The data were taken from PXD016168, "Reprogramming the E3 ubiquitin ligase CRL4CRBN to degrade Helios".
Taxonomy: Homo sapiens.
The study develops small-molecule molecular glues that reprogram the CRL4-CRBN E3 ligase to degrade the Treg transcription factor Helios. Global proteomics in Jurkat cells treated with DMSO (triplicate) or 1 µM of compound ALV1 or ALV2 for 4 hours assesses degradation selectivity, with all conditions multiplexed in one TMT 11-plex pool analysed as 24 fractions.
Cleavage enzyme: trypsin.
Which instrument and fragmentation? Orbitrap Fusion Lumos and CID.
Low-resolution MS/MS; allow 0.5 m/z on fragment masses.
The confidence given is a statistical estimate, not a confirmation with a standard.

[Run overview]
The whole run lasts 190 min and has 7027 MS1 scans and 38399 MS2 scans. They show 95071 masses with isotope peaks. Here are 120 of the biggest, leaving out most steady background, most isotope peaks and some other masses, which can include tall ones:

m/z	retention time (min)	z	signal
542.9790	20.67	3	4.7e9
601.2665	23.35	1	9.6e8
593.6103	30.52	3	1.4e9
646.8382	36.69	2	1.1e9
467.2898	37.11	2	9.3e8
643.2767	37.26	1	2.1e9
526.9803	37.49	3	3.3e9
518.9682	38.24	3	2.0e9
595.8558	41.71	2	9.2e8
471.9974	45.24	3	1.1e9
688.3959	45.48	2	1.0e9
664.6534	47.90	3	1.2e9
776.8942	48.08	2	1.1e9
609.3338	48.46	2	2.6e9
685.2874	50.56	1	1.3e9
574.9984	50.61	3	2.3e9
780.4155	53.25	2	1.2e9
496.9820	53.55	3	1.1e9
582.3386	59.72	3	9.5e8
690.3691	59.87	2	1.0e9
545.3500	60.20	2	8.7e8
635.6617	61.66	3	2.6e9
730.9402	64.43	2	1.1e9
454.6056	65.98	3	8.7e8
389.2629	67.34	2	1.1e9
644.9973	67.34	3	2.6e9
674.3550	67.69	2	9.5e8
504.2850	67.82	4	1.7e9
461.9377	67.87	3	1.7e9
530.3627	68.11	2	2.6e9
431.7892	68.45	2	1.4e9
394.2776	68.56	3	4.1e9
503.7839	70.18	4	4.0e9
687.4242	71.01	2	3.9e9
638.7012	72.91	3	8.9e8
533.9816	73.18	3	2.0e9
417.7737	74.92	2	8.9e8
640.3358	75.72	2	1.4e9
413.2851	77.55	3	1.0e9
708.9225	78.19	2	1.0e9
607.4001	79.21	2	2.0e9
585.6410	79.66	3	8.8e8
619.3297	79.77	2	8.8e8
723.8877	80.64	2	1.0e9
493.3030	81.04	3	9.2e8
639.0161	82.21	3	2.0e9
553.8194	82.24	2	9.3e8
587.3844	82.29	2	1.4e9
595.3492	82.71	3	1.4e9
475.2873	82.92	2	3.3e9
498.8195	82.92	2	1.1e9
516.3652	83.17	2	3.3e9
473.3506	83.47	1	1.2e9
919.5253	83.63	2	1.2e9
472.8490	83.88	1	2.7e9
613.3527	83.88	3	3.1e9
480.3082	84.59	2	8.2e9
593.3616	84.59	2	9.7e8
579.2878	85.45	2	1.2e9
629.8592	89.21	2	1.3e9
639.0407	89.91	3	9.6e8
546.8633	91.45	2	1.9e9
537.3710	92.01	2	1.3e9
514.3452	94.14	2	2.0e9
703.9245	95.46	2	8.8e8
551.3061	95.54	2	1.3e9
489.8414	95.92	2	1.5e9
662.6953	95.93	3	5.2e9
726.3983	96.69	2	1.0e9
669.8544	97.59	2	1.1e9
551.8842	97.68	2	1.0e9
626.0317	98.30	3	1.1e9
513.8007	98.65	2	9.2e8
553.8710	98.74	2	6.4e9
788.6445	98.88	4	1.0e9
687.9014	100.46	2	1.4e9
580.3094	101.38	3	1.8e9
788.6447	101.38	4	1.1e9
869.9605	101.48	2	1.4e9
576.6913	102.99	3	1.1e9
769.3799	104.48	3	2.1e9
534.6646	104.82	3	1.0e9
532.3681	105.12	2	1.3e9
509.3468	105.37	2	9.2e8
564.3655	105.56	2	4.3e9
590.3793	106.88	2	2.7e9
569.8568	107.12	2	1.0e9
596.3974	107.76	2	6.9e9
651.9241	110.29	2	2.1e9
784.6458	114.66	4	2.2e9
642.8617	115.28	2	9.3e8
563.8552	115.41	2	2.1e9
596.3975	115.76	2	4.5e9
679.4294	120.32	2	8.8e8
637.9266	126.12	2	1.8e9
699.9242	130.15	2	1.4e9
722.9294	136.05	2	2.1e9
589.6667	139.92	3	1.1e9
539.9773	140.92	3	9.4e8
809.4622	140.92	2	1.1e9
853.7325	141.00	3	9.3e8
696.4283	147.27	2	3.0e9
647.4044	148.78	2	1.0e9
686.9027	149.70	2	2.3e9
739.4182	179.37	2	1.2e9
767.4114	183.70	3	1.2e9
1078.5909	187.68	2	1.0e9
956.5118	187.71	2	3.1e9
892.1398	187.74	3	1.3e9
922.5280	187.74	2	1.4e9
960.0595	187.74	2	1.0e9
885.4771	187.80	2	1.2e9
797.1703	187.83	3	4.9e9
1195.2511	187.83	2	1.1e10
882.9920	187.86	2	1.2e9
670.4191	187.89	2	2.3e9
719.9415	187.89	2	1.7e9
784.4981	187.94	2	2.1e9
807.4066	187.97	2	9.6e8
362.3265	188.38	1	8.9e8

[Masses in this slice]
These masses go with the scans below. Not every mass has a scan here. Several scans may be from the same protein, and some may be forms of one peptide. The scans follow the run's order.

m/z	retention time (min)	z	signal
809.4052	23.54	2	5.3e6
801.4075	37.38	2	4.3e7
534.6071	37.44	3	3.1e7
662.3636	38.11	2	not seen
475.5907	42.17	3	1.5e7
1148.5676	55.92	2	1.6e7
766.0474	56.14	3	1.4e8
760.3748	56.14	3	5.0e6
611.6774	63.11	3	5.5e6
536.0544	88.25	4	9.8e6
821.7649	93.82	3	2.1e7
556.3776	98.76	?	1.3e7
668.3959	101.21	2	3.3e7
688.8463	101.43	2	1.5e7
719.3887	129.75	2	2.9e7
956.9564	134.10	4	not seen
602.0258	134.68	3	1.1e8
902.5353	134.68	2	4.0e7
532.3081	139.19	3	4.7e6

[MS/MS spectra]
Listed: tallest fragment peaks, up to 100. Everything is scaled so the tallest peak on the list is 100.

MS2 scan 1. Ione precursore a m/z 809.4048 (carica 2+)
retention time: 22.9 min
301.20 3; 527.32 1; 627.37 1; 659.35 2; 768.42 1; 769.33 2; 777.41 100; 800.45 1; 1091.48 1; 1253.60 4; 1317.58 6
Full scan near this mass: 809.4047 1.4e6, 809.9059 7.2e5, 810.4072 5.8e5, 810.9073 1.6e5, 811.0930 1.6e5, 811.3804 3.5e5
Fragment annotation: 1091.48: y7; 1317.58: y9; 301.20: b1; 527.32: b3
Candidates, best first: {"[+229.1629]-APEC[+57.0215]TSGM[+15.9949]YK[+229.1629]": 0.60, "anything else": 0.40}

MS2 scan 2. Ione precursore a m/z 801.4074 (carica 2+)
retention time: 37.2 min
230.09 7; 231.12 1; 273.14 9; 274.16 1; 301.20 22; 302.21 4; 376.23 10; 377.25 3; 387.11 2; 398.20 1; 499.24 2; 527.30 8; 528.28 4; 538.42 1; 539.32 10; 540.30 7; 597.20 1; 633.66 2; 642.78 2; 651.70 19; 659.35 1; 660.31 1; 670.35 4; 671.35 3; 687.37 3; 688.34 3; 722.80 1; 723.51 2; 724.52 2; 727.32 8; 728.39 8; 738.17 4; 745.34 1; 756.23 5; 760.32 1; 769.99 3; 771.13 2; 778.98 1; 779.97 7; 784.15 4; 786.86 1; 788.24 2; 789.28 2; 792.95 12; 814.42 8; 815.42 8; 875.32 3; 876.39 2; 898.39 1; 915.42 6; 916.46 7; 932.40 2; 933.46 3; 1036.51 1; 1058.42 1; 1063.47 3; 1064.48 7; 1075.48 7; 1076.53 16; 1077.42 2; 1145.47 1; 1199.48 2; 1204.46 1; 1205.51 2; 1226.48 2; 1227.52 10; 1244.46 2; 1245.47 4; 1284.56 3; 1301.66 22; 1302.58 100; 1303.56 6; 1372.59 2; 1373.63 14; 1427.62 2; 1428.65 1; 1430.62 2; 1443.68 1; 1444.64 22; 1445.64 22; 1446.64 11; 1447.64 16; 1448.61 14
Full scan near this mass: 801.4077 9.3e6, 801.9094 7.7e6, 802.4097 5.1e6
Fragment annotation: 376.23: y1; 539.32: y2; 670.35: y3; 727.32: y4; 814.42: y5; 915.42: y6; 1075.48: y7; 1301.66: y9; 651.70: y9++; 301.20: b1; 527.30: b3; 687.37: b4; 875.32: b6; 932.40: b7; 1063.47: b8; 1284.56: y9-NH3; 273.14: a1; 377.25: y1 13C
Candidates, best first: {"[+229.1629]-APEC[+57.0215]TSGMYK[+229.1629]": 0.99}

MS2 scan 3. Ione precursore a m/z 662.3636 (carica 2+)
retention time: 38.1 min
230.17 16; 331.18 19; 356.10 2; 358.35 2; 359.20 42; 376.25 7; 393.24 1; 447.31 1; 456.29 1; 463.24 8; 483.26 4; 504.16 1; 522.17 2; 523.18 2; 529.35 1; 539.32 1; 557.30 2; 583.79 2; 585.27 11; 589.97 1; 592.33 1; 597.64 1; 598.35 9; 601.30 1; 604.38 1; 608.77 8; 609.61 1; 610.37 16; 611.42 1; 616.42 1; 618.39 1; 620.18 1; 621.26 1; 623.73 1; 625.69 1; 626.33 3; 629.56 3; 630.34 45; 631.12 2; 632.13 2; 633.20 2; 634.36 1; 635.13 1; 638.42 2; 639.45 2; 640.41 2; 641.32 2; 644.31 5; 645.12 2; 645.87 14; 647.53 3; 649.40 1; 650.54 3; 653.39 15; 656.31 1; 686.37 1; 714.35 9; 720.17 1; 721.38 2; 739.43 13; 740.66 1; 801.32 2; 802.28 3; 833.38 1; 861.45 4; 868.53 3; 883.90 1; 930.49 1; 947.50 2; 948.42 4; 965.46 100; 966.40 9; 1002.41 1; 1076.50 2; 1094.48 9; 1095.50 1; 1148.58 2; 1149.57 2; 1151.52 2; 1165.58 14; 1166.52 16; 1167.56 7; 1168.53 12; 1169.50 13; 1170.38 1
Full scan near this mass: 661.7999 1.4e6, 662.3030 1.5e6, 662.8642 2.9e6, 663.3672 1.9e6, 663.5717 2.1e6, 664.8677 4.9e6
Fragment annotation: 376.25: y1; 463.24: y2; 610.37: y3; 739.43: y4; 868.53: y5; 965.46: y6; 483.26: y6++; 359.20: b1; 585.27: b3; 714.35: b4; 861.45: b5; 947.50: y6-H2O; 331.18: a1; 557.30: a3; 653.39: parent-H2O++; 611.42: y3 13C; 966.40: y6 13C
Candidates, best first: {"[+229.1629]-EPEEFSK[+229.1629]": 0.99}

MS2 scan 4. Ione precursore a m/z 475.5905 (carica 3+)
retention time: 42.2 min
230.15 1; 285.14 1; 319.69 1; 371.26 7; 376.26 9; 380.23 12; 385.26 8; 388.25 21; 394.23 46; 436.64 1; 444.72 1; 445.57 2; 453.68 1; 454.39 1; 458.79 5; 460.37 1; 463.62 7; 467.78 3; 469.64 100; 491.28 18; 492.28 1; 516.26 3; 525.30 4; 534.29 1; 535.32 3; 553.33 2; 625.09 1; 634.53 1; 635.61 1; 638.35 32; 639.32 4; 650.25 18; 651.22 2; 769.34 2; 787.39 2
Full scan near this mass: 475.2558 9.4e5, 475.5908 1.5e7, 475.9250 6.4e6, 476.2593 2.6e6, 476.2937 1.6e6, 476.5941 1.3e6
Fragment annotation: 376.26: y1; 491.28: y2; 638.35: y3; 445.57: y5++; 535.32: b3; 650.25: b4; 787.39: b5; 394.23: b5++; 467.78: b6++; 525.30: b7++; 769.34: b5-H2O; 385.26: b5-H2O++; 458.79: b6-H2O++; 516.26: b7-H2O++; 388.25: b2 or y4++; 469.64: parent-H2O+++; 492.28: y2 13C; 639.32: y3 13C; 651.22: b4 13C
Candidates, best first: {"[+229.1629]-ASFN[+0.9840]HFDK[+229.1629]": 0.98}

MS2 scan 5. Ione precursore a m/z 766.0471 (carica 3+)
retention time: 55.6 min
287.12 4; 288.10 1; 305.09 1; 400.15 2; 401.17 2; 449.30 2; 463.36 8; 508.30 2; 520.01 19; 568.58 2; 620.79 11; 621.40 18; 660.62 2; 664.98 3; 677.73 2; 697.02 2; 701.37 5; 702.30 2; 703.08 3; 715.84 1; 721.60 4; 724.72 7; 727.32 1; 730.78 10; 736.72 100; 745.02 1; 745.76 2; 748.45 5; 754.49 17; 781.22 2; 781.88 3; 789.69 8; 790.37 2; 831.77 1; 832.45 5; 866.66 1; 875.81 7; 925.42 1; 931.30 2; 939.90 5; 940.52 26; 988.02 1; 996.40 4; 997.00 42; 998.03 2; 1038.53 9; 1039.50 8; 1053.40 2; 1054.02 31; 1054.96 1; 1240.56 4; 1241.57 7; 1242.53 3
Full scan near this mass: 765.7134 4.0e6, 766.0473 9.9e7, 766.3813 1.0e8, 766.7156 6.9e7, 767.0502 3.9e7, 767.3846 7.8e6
Fragment annotation: 701.37: b4; 463.36: b6++; 1038.53: b7; 520.01: b7++; 724.72: b11++; 939.90: b15++; 996.40: b16++; 287.12: y3-H2O; 400.15: y4-H2O; 1240.56: y12-H2O; 1241.57: y12-NH3; 620.79: y12-H2O++; 702.30: b4 13C; 1242.53: y12-NH3 13C
Candidates, best first: {"[+229.1629]-ENLDSHLPPSQNTSELNTA": 0.99}

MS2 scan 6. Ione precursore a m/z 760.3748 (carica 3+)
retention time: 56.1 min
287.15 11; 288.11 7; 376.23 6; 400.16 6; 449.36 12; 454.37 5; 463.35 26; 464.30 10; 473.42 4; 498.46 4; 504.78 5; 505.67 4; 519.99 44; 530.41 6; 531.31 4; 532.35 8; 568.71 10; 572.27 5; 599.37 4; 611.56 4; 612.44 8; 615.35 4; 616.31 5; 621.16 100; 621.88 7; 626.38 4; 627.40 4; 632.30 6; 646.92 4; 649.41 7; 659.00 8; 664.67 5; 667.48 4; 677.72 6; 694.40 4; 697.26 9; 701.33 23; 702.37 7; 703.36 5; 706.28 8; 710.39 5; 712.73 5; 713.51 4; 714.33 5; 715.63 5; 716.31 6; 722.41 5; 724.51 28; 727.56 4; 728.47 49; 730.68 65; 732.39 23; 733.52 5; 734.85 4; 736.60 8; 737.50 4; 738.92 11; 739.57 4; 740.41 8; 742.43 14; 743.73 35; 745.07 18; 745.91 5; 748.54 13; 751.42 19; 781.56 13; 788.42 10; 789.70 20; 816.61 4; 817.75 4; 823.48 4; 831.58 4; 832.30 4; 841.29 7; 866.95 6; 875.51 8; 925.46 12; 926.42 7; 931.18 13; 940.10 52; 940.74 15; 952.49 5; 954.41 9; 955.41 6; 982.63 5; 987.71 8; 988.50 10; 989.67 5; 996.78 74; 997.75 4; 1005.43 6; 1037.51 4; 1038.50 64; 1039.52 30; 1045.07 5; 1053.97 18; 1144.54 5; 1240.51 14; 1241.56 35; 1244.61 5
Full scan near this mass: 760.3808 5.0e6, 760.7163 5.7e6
Relative to scan 5, the neutral mass is about 17.02 Da lighter. Recurring here: that scan's b4, b6++, b7, b7++, b11++, b15++ and b16++.
Fragment annotation: 1144.54: y11; 1241.56: y12; 789.70: y15++; 701.33: b4; 788.42: b5; 925.46: b6; 463.35: b6++; 1038.50: b7; 519.99: b7++; 568.71: b8++; 724.51: b11++; 781.56: b12++; 875.51: b14++; 940.10: b15++; 996.78: b16++; 1045.07: b17++; 931.18: b15-H2O++; 702.37: b4 13C; 926.42: b6 13C; 1039.52: b7 13C
Candidates, best first: {"[+229.1629]-ENLDSHLPPSQNTSELN[-17.0265]TA": 0.65, "[+229.1629]-ENLDSHLPPSQN[-17.0265]TSELNTA": 0.05, "anything else": 0.30}
Localization is not certain.

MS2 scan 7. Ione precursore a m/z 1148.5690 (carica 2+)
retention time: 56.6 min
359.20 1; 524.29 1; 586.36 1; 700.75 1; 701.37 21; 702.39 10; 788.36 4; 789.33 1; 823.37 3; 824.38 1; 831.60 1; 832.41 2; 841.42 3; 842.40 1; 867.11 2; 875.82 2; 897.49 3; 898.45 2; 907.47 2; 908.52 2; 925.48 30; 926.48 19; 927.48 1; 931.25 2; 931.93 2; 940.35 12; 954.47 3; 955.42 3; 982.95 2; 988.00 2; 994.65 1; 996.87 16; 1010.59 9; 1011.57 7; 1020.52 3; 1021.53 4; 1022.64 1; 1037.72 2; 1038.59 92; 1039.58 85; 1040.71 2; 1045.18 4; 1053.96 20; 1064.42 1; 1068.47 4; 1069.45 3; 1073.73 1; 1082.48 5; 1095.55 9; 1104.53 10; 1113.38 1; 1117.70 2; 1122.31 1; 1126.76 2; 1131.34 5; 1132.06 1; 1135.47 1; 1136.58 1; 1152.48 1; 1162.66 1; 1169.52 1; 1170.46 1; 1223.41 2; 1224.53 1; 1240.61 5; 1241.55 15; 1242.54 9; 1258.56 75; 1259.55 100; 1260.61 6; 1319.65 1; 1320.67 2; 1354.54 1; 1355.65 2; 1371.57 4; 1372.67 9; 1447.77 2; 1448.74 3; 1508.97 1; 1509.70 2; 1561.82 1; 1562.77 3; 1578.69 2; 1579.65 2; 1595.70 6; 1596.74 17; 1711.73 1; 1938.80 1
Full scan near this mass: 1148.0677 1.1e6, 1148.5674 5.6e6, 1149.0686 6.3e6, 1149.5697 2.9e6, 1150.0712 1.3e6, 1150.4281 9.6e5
The same neutral mass as scan 5, at another charge. The peaks in common include scan 5's b4, b7, b15++ and b16++.
Fragment annotation: 1258.56: y12; 1371.57: y13; 1595.70: y15; 701.37: b4; 788.36: b5; 925.48: b6; 1038.59: b7; 1319.65: b10; 1447.77: b11; 1561.82: b12; 940.35: b15++; 996.87: b16++; 1053.96: b17++; 1104.53: b18++; 1240.61: y12-H2O; 1241.55: y12-NH3; 1578.69: y15-NH3; 907.47: b6-H2O; 908.52: b6-NH3; 1020.52: b7-H2O; 1021.53: b7-NH3; 1117.70: b8-H2O; 897.49: a6; 1010.59: a7; 702.39: b4 13C; 789.33: b5 13C; 926.48: b6 13C; 1022.64: b7-NH3 13C; 1242.54: y12-NH3 13C; 1579.65: y15-NH3 13C
Candidates, best first: {"[+229.1629]-ENLDSHLPPSQNTSELNTA": 0.99}

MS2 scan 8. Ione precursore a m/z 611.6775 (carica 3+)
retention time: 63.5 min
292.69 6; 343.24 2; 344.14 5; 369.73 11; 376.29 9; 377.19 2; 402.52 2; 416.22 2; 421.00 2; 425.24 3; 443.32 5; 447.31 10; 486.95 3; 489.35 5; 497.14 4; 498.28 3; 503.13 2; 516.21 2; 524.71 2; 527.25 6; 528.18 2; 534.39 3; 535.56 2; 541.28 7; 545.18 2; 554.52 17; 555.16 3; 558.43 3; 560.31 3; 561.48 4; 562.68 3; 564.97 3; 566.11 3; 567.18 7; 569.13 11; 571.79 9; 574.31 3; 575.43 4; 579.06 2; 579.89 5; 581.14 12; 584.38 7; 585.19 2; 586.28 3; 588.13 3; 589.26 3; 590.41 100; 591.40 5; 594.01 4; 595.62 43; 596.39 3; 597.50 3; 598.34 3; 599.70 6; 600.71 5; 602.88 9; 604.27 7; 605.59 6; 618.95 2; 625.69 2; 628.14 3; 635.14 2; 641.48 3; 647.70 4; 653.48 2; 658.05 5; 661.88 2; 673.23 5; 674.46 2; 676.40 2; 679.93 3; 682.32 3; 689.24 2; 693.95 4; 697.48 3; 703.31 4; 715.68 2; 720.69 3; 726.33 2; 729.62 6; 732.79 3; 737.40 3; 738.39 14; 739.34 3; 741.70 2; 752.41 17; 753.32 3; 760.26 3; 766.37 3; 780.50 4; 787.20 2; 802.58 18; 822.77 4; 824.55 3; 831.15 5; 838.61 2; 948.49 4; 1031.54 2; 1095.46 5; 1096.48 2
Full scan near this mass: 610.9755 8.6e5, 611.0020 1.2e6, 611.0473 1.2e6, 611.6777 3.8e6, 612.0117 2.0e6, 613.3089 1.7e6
Fragment annotation: 376.29: y1; 447.31: y2; 584.38: y3; 641.48: y4; 738.39: y5; 369.73: y5++; 541.28: y8++; 590.41: y9++; 752.41: b4; 948.49: b6; 585.19: y3 13C; 739.34: y5 13C; 753.32: b4 13C
Candidates, best first: {"[+229.1629]-M[+15.9949]LYVPVM[+15.9949]PGHAK[+229.1629]": 0.99}

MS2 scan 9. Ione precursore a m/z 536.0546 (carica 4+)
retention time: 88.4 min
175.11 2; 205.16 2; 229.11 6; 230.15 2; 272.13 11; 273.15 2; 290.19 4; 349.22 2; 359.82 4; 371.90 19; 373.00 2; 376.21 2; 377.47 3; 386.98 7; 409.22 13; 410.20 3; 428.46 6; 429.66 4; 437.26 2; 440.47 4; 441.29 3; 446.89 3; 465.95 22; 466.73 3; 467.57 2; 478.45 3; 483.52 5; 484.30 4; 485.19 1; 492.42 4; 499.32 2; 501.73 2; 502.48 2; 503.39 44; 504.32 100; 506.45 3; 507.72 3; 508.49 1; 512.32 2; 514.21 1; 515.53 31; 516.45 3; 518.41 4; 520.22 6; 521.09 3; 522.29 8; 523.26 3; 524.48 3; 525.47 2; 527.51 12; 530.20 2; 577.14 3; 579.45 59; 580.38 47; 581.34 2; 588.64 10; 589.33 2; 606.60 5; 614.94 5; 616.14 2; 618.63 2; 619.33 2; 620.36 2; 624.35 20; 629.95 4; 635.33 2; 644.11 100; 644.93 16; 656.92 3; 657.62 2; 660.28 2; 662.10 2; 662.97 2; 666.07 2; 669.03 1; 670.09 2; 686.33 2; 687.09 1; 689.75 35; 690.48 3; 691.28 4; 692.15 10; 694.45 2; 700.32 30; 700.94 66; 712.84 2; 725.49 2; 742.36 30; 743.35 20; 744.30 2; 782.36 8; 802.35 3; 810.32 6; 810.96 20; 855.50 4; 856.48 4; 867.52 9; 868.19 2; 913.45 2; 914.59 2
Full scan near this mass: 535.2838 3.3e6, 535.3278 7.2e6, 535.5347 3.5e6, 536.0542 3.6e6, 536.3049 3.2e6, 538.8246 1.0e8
Fragment annotation: 272.13: y2; 409.22: y3; 522.29: y4; 579.45: y5; 742.36: y6; 855.50: y7; 492.42: y8++; 465.95: b4++; 515.53: b5++; 644.11: b7++; 700.32: b8++; 782.36: b9++; 624.35: b12+++; 504.32: y4-H2O; 690.48: a2; 371.90: y6++ or y9+++; 410.20: y3 13C; 523.26: y4 13C
Candidates, best first: {"[+229.1629]-K[+229.1629]MPDVEQLYGLHPR": 0.99}

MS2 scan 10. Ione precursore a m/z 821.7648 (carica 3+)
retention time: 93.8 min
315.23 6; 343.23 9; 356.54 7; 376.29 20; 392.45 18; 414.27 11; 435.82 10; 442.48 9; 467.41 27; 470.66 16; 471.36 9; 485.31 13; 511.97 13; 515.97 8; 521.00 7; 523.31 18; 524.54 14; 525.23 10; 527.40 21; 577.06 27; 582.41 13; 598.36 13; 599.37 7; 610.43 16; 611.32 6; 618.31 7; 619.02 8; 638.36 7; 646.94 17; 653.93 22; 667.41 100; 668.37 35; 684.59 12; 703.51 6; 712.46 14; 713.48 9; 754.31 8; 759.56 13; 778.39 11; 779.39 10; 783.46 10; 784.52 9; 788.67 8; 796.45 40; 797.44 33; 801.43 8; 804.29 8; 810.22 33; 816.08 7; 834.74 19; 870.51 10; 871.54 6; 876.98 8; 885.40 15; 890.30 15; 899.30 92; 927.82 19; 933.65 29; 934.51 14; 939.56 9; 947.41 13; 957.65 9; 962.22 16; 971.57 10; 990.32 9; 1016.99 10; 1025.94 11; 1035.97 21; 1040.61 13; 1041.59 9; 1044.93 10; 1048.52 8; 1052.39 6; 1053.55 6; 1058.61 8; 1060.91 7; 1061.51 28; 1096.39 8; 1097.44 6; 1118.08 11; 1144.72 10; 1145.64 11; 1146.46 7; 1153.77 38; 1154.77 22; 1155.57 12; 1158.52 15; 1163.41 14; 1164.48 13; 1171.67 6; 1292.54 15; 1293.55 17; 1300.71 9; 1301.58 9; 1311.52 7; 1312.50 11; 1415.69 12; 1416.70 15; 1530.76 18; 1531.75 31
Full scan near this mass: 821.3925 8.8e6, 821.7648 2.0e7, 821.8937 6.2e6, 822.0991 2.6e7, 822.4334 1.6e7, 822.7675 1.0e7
Fragment annotation: 376.29: y1; 523.31: y2; 610.43: y3; 667.41: y4; 796.45: y5; 1048.52: y7; 582.41: y8++; 1292.54: y9; 646.94: y9++; 703.51: y10++; 990.32: y16++; 1061.51: y18++; 343.23: b1; 414.27: b2; 485.31: b3; 598.36: b4; 712.46: b5; 783.46: b6; 870.51: b7; 957.65: b8; 1058.61: b9; 1171.67: b10; 1300.71: b11; 1415.69: b12; 1530.76: b13; 834.74: b14++; 899.30: b15++; 927.82: b16++; 778.39: y5-H2O; 939.56: b8-H2O; 1040.61: b9-H2O; 521.00: b9-H2O++; 315.23: a1; 467.41: y6++ or b3-H2O; 933.65: y15++ or y6; 816.08: parent-H2O+++; 599.37: b4 13C; 611.32: y3 13C; 668.37: y4 13C; 871.54: b7 13C; 1041.59: b9-H2O 13C; 1301.58: b11 13C
Candidates, best first: {"[+229.1629]-IAALNASSTIEDDHEGSFK[+229.1629]": 0.99}

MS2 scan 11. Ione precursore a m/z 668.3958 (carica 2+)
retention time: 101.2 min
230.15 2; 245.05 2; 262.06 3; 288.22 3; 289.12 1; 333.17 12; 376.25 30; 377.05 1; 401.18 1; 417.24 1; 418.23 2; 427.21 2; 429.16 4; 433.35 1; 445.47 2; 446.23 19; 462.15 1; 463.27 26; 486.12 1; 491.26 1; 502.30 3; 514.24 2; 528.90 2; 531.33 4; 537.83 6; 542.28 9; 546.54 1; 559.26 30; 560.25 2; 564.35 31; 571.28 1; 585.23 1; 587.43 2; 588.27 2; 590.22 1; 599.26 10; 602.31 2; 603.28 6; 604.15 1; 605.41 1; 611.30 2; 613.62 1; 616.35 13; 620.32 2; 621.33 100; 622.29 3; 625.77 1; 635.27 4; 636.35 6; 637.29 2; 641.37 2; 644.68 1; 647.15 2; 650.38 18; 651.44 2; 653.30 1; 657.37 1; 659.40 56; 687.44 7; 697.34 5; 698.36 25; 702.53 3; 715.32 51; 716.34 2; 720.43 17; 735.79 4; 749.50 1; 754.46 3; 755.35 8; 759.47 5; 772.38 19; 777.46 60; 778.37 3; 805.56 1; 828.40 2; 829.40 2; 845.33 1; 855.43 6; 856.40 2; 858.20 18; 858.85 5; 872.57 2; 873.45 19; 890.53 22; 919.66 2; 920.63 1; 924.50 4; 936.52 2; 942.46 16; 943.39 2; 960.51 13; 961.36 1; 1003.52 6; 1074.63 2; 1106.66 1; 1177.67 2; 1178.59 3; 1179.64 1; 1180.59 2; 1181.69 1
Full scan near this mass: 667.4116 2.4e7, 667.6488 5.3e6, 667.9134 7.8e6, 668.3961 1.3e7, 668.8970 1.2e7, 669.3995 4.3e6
Fragment annotation: 376.25: y1; 463.27: y2; 564.35: y3; 621.33: y4; 720.43: y5; 777.46: y6; 890.53: y7; 1003.52: y8; 502.30: y8++; 1074.63: y9; 537.83: y9++; 262.06: b2; 333.17: b3; 446.23: b4; 559.26: b5; 616.35: b6; 715.32: b7; 772.38: b8; 873.45: b9; 960.51: b10; 603.28: y4-H2O; 702.53: y5-H2O; 759.47: y6-H2O; 429.16: b4-NH3; 542.28: b5-NH3; 599.26: b6-NH3; 697.34: b7-H2O; 698.36: b7-NH3; 754.46: b8-H2O; 755.35: b8-NH3; 855.43: b9-H2O; 942.46: b10-H2O; 531.33: a5; 687.44: a7; 659.40: parent-H2O++; 377.05: y1 13C; 560.25: b5 13C; 604.15: y4-H2O 13C; 622.29: y4 13C; 716.34: b7 13C; 778.37: y6 13C; 961.36: b10 13C
Candidates, best first: {"NFALLGVGTSK[+229.1629]": 0.99}

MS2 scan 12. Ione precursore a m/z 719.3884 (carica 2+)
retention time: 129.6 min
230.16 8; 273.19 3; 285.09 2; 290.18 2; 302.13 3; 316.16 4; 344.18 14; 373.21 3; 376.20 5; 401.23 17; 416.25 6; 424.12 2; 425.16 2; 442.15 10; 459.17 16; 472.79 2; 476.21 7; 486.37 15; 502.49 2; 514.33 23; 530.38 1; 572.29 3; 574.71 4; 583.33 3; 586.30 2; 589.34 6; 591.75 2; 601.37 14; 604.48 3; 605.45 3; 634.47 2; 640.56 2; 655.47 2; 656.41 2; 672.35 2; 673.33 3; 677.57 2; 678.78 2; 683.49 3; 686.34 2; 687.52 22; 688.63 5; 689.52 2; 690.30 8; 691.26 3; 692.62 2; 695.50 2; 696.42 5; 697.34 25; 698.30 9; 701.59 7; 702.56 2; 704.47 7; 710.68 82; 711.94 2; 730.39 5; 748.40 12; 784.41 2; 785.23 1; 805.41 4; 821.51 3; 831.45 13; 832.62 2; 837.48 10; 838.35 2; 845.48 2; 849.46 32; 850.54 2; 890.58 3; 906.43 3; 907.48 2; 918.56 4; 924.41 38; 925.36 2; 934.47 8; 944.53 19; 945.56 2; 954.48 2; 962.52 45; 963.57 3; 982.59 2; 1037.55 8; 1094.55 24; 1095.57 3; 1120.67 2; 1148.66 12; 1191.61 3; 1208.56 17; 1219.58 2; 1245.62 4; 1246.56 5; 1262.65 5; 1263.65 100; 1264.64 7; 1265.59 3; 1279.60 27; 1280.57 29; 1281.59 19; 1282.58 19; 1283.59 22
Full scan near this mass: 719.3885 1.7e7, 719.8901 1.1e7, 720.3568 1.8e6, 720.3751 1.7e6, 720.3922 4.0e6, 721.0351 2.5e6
Fragment annotation: 290.18: y2; 476.21: y3; 589.34: y4; 690.30: y5; 837.48: y6; 924.41: y7; 1037.55: y8; 1094.55: y9; 344.18: b1; 401.23: b2; 514.33: b3; 601.37: b4; 748.40: b5; 849.46: b6; 962.52: b7; 1148.66: b8; 1263.65: b9; 273.19: y2-NH3; 459.17: y3-NH3; 572.29: y4-NH3; 673.33: y5-NH3; 906.43: y7-H2O; 583.33: b4-H2O; 730.39: b5-H2O; 831.45: b6-H2O; 944.53: b7-H2O; 1245.62: b9-H2O; 1246.56: b9-NH3; 316.16: a1; 373.21: a2; 486.37: a3; 821.51: a6; 710.68: parent-H2O++; 691.26: y5 13C; 832.62: b6-H2O 13C; 838.35: y6 13C; 850.54: b6 13C; 925.36: y7 13C; 963.57: b7 13C; 1095.57: y9 13C; 1264.64: b9 13C
Candidates, best first: {"[+229.1629]-NGISFTIWDR": 0.99}

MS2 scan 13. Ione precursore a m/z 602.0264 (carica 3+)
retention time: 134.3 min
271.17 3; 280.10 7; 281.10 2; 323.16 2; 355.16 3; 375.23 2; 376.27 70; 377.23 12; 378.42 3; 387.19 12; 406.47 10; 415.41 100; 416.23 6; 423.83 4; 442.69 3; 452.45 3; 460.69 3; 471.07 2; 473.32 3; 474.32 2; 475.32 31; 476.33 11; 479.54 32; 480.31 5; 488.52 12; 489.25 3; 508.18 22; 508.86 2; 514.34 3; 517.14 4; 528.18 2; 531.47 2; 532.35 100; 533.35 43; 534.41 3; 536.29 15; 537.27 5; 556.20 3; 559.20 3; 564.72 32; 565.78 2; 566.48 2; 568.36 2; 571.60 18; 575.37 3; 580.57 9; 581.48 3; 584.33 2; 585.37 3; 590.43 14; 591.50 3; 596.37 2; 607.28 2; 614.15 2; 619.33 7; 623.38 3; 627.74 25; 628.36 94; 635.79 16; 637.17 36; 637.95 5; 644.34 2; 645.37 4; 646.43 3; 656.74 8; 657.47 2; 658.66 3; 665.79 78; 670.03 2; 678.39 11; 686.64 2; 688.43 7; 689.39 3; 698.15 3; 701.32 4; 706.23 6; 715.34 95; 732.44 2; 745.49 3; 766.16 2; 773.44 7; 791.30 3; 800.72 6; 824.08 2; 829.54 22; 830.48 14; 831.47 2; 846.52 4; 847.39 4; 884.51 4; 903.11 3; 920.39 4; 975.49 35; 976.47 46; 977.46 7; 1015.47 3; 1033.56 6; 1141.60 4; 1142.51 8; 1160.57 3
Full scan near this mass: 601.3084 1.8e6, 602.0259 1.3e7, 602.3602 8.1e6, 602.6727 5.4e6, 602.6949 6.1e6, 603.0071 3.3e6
Fragment annotation: 376.27: y1; 475.32: y2; 532.35: y3; 645.37: y4; 732.44: y5; 829.54: y6; 415.41: y6++; 575.37: b3; 688.43: b4; 745.49: b5; 846.52: b6; 975.49: b7; 488.52: b7++; 580.57: b9++; 637.17: b10++; 665.79: b11++; 715.34: b12++; 514.34: y3-H2O; 406.47: y6-H2O++; 1141.60: b9-H2O; 627.74: b10-H2O++; 479.54: y7++ or b7-H2O++; 377.23: y1 13C; 476.33: y2 13C; 533.35: y3 13C; 689.39: b4 13C; 830.48: y6 13C
Candidates, best first: {"[+229.1629]-PTFIGTEPSLGVK[+229.1629]": 0.99}

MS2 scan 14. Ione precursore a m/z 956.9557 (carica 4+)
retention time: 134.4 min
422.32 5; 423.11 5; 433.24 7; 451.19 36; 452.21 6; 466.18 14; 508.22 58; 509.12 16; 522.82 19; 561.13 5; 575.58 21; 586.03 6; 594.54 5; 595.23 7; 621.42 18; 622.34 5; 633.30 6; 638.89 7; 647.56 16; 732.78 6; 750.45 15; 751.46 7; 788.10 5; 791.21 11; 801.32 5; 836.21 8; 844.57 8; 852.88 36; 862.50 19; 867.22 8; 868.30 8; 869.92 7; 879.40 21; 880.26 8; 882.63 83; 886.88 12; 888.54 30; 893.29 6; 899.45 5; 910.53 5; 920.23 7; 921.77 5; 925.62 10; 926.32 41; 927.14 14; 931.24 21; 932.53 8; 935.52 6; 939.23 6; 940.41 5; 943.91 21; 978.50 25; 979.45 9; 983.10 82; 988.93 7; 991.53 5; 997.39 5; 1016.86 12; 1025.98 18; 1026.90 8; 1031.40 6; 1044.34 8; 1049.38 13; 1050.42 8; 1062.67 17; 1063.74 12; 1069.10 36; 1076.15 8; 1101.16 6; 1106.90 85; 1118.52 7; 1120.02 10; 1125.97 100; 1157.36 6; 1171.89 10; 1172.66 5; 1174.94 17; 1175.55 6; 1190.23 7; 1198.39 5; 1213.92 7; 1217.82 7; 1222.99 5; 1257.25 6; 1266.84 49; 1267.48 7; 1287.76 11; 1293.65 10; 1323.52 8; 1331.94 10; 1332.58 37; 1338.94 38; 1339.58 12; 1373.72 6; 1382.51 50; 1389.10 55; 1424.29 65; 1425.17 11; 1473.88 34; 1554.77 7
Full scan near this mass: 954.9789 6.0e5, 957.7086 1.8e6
Fragment annotation: 451.19: y3; 508.22: y4; 621.42: y5; 750.45: y6; 879.40: y7; 978.50: y8; 1049.38: y9; 1266.84: y23++; 1338.94: y25++; 1382.51: y26++; 862.50: b6; 1062.67: b8; 1293.65: b11; 647.56: b11++; 1332.58: b24++; 1389.10: b25++; 1424.29: b26++; 1473.88: b27++; 433.24: y3-H2O; 1287.76: b23-H2O++; 886.88: y16++ or y25-H2O+++; 452.21: y3 13C; 509.12: y4 13C; 622.34: y5 13C; 751.46: y6 13C; 880.26: y7 13C; 979.45: y8 13C; 1050.42: y9 13C; 1063.74: b8 13C
Candidates, best first: {"[+229.1629]-TTEETASISGSPAESSC[+57.0215]QVEHSSALAVEELGFER": 0.99}

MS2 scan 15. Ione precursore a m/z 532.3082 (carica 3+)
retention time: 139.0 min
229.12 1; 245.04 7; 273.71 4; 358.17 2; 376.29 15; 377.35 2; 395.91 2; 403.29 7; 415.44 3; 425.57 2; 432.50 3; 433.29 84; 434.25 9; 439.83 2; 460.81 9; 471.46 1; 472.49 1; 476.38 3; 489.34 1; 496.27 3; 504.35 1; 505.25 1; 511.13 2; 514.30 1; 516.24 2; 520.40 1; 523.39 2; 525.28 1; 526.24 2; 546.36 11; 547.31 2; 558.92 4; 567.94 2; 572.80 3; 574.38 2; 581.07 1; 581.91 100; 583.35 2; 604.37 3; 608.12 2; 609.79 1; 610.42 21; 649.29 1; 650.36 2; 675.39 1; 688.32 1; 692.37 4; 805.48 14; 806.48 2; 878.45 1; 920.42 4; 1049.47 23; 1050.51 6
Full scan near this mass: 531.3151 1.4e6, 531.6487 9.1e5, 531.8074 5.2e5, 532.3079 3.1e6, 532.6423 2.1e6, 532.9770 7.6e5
Fragment annotation: 376.29: y1; 433.29: y2; 546.36: y3; 273.71: y3++; 395.91: y5++; 476.38: b2; 692.37: b4; 805.48: b5; 403.29: b5++; 920.42: b6; 460.81: b6++; 1049.47: b7; 581.91: b8++; 572.80: b8-H2O++; 434.25: y2 13C; 547.31: y3 13C; 806.48: b5 13C; 1050.51: b7 13C
Candidates, best first: {"[+229.1629]-FVTDIDELGK[+229.1629]": 0.99}

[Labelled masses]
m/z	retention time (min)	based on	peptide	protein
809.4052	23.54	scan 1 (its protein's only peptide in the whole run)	[+229.1629]-APEC[+57.0215]TSGM[+15.9949]YK[+229.1629] (uncertain)	TCF7, if the peptide is right (rests on one peptide)
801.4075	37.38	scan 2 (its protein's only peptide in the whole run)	[+229.1629]-APEC[+57.0215]TSGMYK[+229.1629]	TCF7 (rests on one peptide)
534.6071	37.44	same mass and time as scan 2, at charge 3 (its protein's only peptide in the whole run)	[+229.1629]-APEC[+57.0215]TSGMYK[+229.1629]	TCF7 (rests on one peptide)
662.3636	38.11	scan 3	[+229.1629]-EPEEFSK[+229.1629]	FSD1L
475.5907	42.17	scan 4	[+229.1629]-ASFN[+0.9840]HFDK[+229.1629]	ACTN4
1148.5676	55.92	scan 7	[+229.1629]-ENLDSHLPPSQNTSELNTA	CDK6
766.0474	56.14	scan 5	[+229.1629]-ENLDSHLPPSQNTSELNTA	CDK6
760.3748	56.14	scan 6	[+229.1629]-ENLDSHLPPSQNTSELN[-17.0265]TA (uncertain)	CDK6, if the peptide is right
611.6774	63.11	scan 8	[+229.1629]-M[+15.9949]LYVPVM[+15.9949]PGHAK[+229.1629]	UBA6
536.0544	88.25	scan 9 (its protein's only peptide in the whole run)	[+229.1629]-K[+229.1629]MPDVEQLYGLHPR	FBXO38 (rests on one peptide)
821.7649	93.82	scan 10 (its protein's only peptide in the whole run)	[+229.1629]-IAALNASSTIEDDHEGSFK[+229.1629]	CABIN1 (rests on one peptide)
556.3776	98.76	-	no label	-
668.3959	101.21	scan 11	NFALLGVGTSK[+229.1629]	UBA6
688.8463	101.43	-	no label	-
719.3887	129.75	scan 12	[+229.1629]-NGISFTIWDR	UBA6
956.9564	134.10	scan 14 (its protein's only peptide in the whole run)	[+229.1629]-TTEETASISGSPAESSC[+57.0215]QVEHSSALAVEELGFER	MINDY3 (rests on one peptide)
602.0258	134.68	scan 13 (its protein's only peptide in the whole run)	[+229.1629]-PTFIGTEPSLGVK[+229.1629]	BCAT1 (rests on one peptide)
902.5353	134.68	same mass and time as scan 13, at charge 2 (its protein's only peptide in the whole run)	[+229.1629]-PTFIGTEPSLGVK[+229.1629]	BCAT1 (rests on one peptide)
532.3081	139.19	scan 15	[+229.1629]-FVTDIDELGK[+229.1629]	CDK6

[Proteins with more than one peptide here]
- Scans 5, 7 and 15: 2 peptides of Cyclin-dependent kinase 6 (CDK6, Q00534). These scans cover residues 265-274 and 308-326 of its 326 residues. Scan 6 may belong here too.
- Scans 8, 11 and 12: 3 peptides of Ubiquitin-like modifier-activating enzyme 6 (UBA6, A0AVT1). These scans cover residues 478-488, 948-957 and 992-1003 of its 1052 residues.